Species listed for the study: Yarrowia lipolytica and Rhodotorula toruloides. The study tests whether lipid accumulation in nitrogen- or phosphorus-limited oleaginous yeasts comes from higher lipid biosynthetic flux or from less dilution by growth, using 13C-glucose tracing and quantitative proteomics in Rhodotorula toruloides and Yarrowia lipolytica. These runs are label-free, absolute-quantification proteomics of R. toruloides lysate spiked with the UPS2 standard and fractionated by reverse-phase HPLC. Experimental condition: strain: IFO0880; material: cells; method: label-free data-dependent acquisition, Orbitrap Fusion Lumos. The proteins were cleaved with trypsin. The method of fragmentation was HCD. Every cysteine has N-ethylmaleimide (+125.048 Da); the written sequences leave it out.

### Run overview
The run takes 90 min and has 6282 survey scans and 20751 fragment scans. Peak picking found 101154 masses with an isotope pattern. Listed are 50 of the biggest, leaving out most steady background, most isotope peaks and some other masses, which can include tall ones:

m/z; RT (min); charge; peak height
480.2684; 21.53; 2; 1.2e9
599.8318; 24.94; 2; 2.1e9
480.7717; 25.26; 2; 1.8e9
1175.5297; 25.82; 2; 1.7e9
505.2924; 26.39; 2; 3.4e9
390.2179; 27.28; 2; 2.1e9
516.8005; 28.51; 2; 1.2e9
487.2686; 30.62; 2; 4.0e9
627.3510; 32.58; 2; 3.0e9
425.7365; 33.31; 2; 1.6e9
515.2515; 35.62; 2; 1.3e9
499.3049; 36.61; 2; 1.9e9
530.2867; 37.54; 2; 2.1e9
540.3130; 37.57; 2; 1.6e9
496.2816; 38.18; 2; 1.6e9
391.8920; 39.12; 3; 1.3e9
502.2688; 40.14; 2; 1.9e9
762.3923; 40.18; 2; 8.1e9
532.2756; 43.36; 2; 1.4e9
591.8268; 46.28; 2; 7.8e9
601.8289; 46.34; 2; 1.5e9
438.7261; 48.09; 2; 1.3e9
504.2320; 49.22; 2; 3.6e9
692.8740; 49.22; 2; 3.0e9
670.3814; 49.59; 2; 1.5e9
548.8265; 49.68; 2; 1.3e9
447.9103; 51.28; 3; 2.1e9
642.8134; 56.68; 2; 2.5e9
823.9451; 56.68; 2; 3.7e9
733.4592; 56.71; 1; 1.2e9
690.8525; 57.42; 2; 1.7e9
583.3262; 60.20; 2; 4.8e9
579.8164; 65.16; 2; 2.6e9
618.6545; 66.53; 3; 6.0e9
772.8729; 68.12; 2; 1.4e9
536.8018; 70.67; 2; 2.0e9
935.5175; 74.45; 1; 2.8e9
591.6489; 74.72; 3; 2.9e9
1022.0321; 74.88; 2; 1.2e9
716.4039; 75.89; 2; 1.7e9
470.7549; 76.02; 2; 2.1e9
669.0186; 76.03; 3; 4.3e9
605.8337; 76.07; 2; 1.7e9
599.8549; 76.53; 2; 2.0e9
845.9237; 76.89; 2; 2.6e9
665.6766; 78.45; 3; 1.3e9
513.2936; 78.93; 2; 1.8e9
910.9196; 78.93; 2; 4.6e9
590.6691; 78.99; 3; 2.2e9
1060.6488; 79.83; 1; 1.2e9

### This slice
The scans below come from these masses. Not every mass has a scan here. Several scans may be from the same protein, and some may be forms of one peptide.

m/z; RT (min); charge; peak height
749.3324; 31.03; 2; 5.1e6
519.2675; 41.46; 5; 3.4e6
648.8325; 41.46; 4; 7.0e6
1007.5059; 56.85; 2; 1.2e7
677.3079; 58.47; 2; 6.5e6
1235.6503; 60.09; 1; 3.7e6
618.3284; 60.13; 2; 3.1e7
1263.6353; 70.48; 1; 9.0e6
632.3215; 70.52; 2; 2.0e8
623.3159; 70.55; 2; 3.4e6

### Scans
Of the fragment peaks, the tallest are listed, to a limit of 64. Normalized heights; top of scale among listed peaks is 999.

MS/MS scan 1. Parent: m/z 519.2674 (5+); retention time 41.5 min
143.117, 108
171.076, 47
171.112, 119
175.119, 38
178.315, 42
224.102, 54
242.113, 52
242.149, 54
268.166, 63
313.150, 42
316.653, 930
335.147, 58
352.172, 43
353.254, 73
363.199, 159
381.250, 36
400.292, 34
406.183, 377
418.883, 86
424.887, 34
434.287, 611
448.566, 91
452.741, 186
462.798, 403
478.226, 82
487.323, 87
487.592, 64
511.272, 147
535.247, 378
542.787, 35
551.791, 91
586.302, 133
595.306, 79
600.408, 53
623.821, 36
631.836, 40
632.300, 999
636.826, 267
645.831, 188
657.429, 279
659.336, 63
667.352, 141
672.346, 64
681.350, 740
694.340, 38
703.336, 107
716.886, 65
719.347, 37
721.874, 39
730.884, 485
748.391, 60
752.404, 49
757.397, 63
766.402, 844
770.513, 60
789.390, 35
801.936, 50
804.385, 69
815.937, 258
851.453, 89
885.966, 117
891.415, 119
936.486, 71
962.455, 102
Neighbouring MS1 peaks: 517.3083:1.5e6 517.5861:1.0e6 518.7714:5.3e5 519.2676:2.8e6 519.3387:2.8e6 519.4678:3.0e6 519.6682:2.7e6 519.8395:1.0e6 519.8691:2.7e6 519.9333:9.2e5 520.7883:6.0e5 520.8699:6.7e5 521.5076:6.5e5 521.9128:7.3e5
Fragment ions: 632.30 y6, 316.65 y6^2, 766.40 b14^2, 681.35 b12^2, 730.88 b13^2, 535.25 y5, 406.18 b3-NH3, 636.83 b11-H2O^2, 815.94 b15^2, 645.83 b11^2, 452.74 b7^2, 363.20 y3, 511.27 b14^3, 586.30 b10-H2O^2, 171.11 int(AV), 891.42 y9, 885.97 b17-H2O^2, 143.12 int(AV-CO), 703.34 y7, 962.46 y10, 551.79 b9^2, 851.45 b16^2, 478.23 y4, 595.31 b10^2, 936.49 b18-H2O^2, 804.39 y8, 487.59 b13^3, 672.35 b12-H2O^2, 757.40 b14-H2O^2, 242.15 int(AVA), 352.17 y7^2, 721.87 b13-H2O^2, 175.12 y1, 694.34 b5, 542.79 b9-H2O^2
Putative peptide: RHERDPIPTSTAVAVASTAPGDTSR 99%
Protein: BY PROTMAP: gi|342319625|gb|EGU11572.1| Importin [Rhodotorula glutinis ATCC 204091] (FGENESH: predicted gene_6.146, A0A0K3CEL4)

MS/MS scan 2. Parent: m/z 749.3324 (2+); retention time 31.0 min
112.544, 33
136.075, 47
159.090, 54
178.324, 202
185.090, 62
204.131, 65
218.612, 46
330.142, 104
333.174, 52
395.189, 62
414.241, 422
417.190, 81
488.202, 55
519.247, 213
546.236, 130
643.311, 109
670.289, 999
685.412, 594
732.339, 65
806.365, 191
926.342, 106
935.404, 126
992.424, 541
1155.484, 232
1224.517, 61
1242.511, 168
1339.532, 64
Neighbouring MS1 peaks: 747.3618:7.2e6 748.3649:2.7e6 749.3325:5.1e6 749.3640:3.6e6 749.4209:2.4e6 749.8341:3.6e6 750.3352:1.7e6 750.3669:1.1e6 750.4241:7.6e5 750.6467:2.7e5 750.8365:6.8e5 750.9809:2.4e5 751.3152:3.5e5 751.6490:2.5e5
Fragment ions: 670.29 y12^2, 992.42 y9, 414.24 y4, 1155.48 y10, 806.37 y7, 1242.51 y11, 935.40 y8, 643.31 y6, 185.09 int(SP), 1224.52 y11-H2O, 488.20 b5-H2O, 136.08 Imm-Y
Putative peptide: ASPSYGEYNDPAAR 99%
Protein: BY PROTMAP: gi|342319625|gb|EGU11572.1| Importin [Rhodotorula glutinis ATCC 204091] (FGENESH: predicted gene_6.146, A0A0K3CEL4)

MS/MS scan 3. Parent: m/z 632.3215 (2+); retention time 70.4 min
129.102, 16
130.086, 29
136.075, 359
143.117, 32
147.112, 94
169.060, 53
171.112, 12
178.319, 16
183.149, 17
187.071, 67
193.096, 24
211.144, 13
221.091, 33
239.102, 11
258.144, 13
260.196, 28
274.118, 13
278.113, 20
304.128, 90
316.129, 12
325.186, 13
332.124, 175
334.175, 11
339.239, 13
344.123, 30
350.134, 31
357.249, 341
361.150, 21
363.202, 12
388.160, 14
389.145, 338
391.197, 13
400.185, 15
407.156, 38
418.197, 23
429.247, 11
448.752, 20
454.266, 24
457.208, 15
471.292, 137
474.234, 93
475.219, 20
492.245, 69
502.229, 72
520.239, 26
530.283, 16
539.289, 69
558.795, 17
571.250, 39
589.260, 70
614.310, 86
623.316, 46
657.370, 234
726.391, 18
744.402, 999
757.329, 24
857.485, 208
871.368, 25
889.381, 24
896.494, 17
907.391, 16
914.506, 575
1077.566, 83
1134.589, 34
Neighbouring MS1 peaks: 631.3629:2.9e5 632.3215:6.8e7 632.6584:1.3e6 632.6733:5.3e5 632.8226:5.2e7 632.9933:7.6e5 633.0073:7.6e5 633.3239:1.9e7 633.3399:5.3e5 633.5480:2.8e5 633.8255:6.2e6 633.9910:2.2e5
Fragment ions: 744.40 y6, 914.51 y8, 136.08 Imm-Y, 357.25 y3, 389.15 b4-H2O, 657.37 y5, 857.49 y7, 332.12 b3-H2O, 471.29 y4, 147.11 y1, 1077.57 y9, 502.23 b5-H2O, 589.26 b6-H2O, 539.29 y9^2, 492.25 a5, 187.07 b2, 169.06 b2-H2O, 623.32 parent-H2O^2, 407.16 b4, 1134.59 y10, 221.09 int(GY), 143.12 int(GL-CO), 350.13 b3, 130.09 y1-NH3, 260.20 y2, 520.24 b5, 889.38 b8-H2O, 454.27 y4-NH3, 193.10 int(GY-CO), 448.75 y8-H2O^2, 278.11 int(GYG), 726.39 y6-H2O, 896.49 y8-H2O, 558.80 y10-H2O^2, 183.15 int(PL-CO), 129.10 y1-H2O, 530.28 y9-H2O^2, 907.39 b8, 388.16 int(SWN), 339.24 y3-H2O, 211.14 int(PL), 274.12 int(SW), 391.20 int(GYGL), 325.19 int(NPL), 258.14 int(GLS), 171.11 int(GL), 429.25 y7^2, 334.18 int(YGL)
Putative peptide: EGYGLSWNPLK 99%
Protein: RHTO0S03e11672g1_1 (RHTO0S_03e11672g, A0A061AM70)

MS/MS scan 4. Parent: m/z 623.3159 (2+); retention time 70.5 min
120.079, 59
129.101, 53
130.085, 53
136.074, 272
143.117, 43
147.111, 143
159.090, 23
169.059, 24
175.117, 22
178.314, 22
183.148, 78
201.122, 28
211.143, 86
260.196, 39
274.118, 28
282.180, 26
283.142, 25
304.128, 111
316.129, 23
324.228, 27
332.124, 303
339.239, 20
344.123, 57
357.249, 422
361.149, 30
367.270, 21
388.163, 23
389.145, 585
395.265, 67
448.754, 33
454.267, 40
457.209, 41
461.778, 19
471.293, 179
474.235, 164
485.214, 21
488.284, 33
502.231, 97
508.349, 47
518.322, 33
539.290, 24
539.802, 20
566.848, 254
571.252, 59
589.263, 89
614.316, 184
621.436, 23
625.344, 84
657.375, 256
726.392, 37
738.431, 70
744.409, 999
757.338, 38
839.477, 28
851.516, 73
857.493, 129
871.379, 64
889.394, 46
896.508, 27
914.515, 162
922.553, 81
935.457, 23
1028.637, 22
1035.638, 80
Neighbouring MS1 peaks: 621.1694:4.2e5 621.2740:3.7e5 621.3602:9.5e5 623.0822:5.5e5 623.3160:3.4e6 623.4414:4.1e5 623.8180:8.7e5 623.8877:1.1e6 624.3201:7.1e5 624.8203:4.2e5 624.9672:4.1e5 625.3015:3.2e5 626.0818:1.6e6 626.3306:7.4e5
Relative to scan 3, the neutral mass is about 18.01 Da lighter. Recurring here: scan 3's y2, y3, y4, y5, y6, y7, y8 and y9^2. Moved by the same mass: scan 3's b2 to 169.06, b3 to 332.12, b4 to 389.15, b5 to 502.23, b8 to 889.39.
Fragment ions: 744.41 y6, 389.15 b4, 357.25 y3, 332.12 b3, 136.07 Imm-Y, 657.38 y5, 614.32 parent-H2O^2, 471.29 y4, 474.24 a5, 914.52 y8, 147.11 y1, 857.49 y7, 304.13 a3, 502.23 b5, 589.26 b6, 211.14 int(PL), 183.15 int(PL-CO), 871.38 b8-H2O, 571.25 b6-H2O, 130.09 y1-NH3, 129.10 y1-H2O, 889.39 b8, 454.27 y4-NH3, 260.20 y2, 757.34 b7-H2O, 726.39 y6-H2O, 448.75 y8-H2O^2, 361.15 a4, 839.48 y7-H2O, 201.12 int(LS), 274.12 int(SW), 896.51 y8-H2O, 539.29 y9^2, 169.06 b2, 388.16 int(SWN), 159.09 Imm-W, 485.21 int(SWNP), 339.24 y3-H2O
Putative peptide: (-18.01)-EGYGLSWNPLK 75% / none of these 25%
Protein: RHTO0S03e11672g1_1 (RHTO0S_03e11672g, A0A061AM70), if the peptide is right

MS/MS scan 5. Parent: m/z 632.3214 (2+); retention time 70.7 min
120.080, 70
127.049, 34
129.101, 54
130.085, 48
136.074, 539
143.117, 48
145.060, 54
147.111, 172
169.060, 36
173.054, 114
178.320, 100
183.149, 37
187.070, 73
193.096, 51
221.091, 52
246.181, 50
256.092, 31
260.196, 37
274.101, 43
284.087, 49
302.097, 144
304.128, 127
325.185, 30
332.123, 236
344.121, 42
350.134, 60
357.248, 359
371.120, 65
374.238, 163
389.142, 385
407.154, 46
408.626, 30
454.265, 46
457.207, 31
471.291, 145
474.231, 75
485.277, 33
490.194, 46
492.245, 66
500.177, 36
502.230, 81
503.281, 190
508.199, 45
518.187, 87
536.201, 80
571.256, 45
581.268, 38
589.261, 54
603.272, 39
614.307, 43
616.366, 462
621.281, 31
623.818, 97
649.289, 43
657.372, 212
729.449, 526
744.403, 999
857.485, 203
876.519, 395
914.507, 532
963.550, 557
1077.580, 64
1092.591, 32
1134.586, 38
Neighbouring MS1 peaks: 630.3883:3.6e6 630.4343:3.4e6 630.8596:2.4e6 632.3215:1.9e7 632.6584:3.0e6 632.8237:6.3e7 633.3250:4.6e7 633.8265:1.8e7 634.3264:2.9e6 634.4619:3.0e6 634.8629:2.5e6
The same precursor as scan 3 and at about the same time. Shared peaks include scan 3's y2, y3, y4, y5, y6, y7, y8 and y10.
Fragment ions: 744.40 y6, 136.07 Imm-Y, 914.51 y8, 389.14 b4-H2O, 357.25 y3, 332.12 b3-H2O, 657.37 y5, 857.49 y7, 147.11 y1, 471.29 y4, 502.23 b5-H2O, 187.07 b2, 350.13 b3, 129.10 y1-H2O, 589.26 b6-H2O, 221.09 int(GY), 193.10 int(GY-CO), 130.09 y1-NH3, 407.15 b4, 454.27 y4-NH3, 1134.59 y10, 260.20 y2, 169.06 b2-H2O, 325.19 int(NPL)
Putative peptide: EGYGLSWNPLK 99%
Protein: RHTO0S03e11672g1_1 (RHTO0S_03e11672g, A0A061AM70)

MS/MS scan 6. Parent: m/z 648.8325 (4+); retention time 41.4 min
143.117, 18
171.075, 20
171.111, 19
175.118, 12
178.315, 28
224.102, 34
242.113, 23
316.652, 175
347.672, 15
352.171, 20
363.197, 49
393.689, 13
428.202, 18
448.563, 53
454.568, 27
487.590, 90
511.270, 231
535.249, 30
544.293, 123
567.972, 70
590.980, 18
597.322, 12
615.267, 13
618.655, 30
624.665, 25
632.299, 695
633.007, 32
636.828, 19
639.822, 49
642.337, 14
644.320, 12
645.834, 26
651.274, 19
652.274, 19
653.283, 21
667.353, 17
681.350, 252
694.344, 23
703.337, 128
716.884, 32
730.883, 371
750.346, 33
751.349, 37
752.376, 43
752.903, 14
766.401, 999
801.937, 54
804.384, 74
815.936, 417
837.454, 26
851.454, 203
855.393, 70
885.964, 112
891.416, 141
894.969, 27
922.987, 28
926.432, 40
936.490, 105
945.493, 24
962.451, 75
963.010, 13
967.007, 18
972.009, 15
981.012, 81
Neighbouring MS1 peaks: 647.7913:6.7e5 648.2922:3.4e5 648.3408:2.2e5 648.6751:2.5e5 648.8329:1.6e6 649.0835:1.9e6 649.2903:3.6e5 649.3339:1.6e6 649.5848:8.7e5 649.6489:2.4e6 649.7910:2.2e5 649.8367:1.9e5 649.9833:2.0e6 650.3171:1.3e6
The same neutral mass as scan 1, at another charge and at about the same time. Recurring here: scan 1's y5, y6, y6^2, y7, y7^2, y8, y9 and y10.
Fragment ions: 766.40 b14^2, 632.30 y6, 815.94 b15^2, 730.88 b13^2, 681.35 b12^2, 511.27 b14^3, 851.45 b16^2, 316.65 y6^2, 891.42 y9, 703.34 y7, 544.29 b15^3, 885.96 b17-H2O^2, 936.49 b18-H2O^2, 487.59 b13^3, 981.01 b19^2, 962.45 y10, 804.38 y8, 567.97 b16^3, 363.20 y3, 535.25 y5, 894.97 b17^2, 454.57 b12^3, 645.83 b11^2, 945.49 b18^2, 352.17 y7^2, 636.83 b11-H2O^2, 171.11 int(AV), 143.12 int(AV-CO), 347.67 b5^2, 972.01 b19-H2O^2, 615.27 y6-NH3, 393.69 y8-H2O^2, 597.32 int(PIPTST), 175.12 y1
Putative peptide: RHERDPIPTSTAVAVASTAPGDTSR 99%
Protein: BY PROTMAP: gi|342319625|gb|EGU11572.1| Importin [Rhodotorula glutinis ATCC 204091] (FGENESH: predicted gene_6.146, A0A0K3CEL4)

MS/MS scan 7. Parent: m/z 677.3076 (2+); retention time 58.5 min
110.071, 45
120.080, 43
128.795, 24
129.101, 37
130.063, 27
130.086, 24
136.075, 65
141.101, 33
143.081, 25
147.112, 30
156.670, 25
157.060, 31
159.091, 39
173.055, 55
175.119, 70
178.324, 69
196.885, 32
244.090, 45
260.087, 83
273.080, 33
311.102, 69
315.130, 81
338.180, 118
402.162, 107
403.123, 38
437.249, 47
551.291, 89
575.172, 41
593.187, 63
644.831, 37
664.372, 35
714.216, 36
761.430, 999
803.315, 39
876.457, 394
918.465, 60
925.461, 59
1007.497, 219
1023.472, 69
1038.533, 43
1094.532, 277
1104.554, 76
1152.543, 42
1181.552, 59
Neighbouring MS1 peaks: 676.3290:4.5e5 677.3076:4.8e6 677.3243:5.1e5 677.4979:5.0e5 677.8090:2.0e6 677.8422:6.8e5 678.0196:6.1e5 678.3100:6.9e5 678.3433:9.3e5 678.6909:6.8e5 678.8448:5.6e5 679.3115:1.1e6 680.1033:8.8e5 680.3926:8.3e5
Fragment ions: 761.43 y6, 876.46 y7, 1094.53 y9, 1007.50 y8, 338.18 y2, 551.29 y4, 260.09 b3, 175.12 y1, 136.08 Imm-Y, 593.19 b6, 1181.55 y10, 173.06 b2, 437.25 y3, 575.17 b6-H2O, 803.32 b8, 664.37 y5
Putative peptide: GN(+0.98)SSMDPLNVYR 98%
Protein: RHTO0S03e11672g1_1 (RHTO0S_03e11672g, A0A061AM70)

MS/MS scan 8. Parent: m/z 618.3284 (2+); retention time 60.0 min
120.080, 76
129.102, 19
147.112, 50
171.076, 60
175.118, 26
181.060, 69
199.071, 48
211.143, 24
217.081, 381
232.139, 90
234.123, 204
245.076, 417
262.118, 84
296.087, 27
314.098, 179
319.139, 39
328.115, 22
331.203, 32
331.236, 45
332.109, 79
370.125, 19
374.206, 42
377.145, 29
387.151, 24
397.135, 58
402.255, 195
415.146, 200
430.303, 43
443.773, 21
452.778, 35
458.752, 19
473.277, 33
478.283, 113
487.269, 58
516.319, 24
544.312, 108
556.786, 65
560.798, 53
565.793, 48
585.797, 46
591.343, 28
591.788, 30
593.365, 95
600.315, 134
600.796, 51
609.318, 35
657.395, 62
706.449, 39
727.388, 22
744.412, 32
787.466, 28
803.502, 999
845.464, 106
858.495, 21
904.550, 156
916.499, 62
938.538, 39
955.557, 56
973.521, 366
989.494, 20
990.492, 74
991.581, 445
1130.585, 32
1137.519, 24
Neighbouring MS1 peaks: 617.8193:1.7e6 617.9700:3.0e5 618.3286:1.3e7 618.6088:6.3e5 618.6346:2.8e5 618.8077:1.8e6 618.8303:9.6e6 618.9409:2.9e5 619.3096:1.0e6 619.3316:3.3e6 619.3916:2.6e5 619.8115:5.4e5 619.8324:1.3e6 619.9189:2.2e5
Fragment ions: 803.50 y7, 991.58 y9, 245.08 b2, 217.08 a2, 415.15 b4-H2O, 402.26 y7^2, 314.10 b3-H2O, 904.55 y8, 544.31 int(PIYVA), 593.37 y5, 332.11 b3, 657.40 int(PIYVAI), 147.11 y1, 331.24 y3, 430.30 y4, 374.21 int(PIY), 706.45 y6, 452.78 y8^2, 609.32 parent-H2O^2, 473.28 int(PIYV), 211.14 int(PI), 443.77 y8-H2O^2, 129.10 y1-H2O
Putative peptide: DESTPIYVAIK 99%
Protein: Cytochrome b5 heme-binding domain-containing protein (FGENESH: predicted gene_16.139, A0A0K3CRC4)

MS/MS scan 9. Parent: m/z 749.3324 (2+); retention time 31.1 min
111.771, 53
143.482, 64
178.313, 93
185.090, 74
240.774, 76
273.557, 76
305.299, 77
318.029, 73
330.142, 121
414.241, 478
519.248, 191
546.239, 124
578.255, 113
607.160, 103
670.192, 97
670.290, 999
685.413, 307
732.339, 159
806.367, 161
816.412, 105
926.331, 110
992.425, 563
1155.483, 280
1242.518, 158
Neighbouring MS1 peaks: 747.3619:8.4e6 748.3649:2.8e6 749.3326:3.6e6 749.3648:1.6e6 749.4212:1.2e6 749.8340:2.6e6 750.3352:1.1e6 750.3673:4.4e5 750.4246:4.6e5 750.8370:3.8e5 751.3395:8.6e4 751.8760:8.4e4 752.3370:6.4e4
Same precursor as scan 2 and at about the same time. The peaks in common include that scan's y4, y7, y9, y10, y11 and y12^2.
Fragment ions: 670.29 y12^2, 992.43 y9, 414.24 y4, 1155.48 y10, 806.37 y7, 1242.52 y11, 578.26 y10^2, 185.09 int(SP)
Putative peptide: ASPSYGEYNDPAAR 90%
Protein: BY PROTMAP: gi|342319625|gb|EGU11572.1| Importin [Rhodotorula glutinis ATCC 204091] (FGENESH: predicted gene_6.146, A0A0K3CEL4)

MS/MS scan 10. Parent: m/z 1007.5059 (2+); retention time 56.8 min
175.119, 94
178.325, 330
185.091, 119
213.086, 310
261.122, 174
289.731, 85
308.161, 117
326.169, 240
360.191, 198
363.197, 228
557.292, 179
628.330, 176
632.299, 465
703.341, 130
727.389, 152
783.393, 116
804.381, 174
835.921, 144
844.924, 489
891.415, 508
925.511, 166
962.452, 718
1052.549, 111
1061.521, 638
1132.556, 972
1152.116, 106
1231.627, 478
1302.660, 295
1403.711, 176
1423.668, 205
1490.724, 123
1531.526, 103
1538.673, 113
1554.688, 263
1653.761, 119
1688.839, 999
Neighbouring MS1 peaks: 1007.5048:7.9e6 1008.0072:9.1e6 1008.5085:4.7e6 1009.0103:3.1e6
Compared with scan 1, this peptide measures about 578.30 Da lighter. The peaks in common include scan 1's y1, y3, y6, y7, y8, y9 and y10.
Fragment ions: 1688.84 y18, 1132.56 y12, 962.45 y10, 1061.52 y11, 891.42 y9, 844.92 y18^2, 1231.63 y13, 632.30 y6, 213.09 b2, 1302.66 y14, 326.17 b3, 363.20 y3, 557.29 int(PTSTAV), 1403.71 y15, 804.38 y8, 835.92 y18-H2O^2, 703.34 y7, 1490.72 y16, 185.09 a2, 308.16 b3-H2O, 783.39 b8, 1052.55 b11, 175.12 y1
Putative peptide: DPIPTSTAVAVASTAPGDTSR 99%
Protein: BY PROTMAP: gi|342319625|gb|EGU11572.1| Importin [Rhodotorula glutinis ATCC 204091] (FGENESH: predicted gene_6.146, A0A0K3CEL4)

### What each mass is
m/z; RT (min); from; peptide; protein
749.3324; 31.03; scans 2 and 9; ASPSYGEYNDPAAR; BY PROTMAP: gi|342319625|gb|EGU11572.1| Importin [Rhodotorula glutinis ATCC 204091] (A0A0K3CEL4)
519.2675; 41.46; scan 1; RHERDPIPTSTAVAVASTAPGDTSR; BY PROTMAP: gi|342319625|gb|EGU11572.1| Importin [Rhodotorula glutinis ATCC 204091] (A0A0K3CEL4)
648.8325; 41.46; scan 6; RHERDPIPTSTAVAVASTAPGDTSR; BY PROTMAP: gi|342319625|gb|EGU11572.1| Importin [Rhodotorula glutinis ATCC 204091] (A0A0K3CEL4)
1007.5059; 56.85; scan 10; DPIPTSTAVAVASTAPGDTSR; BY PROTMAP: gi|342319625|gb|EGU11572.1| Importin [Rhodotorula glutinis ATCC 204091] (A0A0K3CEL4)
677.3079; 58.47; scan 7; GN(+0.98)SSMDPLNVYR; RHTO0S03e11672g1_1 (A0A061AM70)
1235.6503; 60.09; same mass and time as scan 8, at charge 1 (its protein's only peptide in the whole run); DESTPIYVAIK; Cytochrome b5 heme-binding domain-containing protein (A0A0K3CRC4) (rests on one peptide)
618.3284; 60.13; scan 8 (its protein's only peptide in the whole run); DESTPIYVAIK; Cytochrome b5 heme-binding domain-containing protein (A0A0K3CRC4) (rests on one peptide)
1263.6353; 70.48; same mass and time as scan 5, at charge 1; EGYGLSWNPLK; RHTO0S03e11672g1_1 (A0A061AM70)
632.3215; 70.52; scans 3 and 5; EGYGLSWNPLK; RHTO0S03e11672g1_1 (A0A061AM70)
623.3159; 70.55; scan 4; (-18.01)-EGYGLSWNPLK (uncertain); RHTO0S03e11672g1_1 (A0A061AM70), if the peptide is right

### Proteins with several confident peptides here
- Scans 1, 2, 6, 9 and 10: 3 peptides of BY PROTMAP: gi|342319625|gb|EGU11572.1| Importin [Rhodotorula glutinis ATCC 204091] (FGENESH: predicted gene_6.146, A0A0K3CEL4). These scans cover residues 75-88 and 305-329 of its 478 residues.
- Scans 3, 5 and 7: 2 peptides of RHTO0S03e11672g1_1 (RHTO0S_03e11672g, A0A061AM70). These scans cover residues 177-187 and 213-224 of its 422 residues. Scan 4 may belong here too.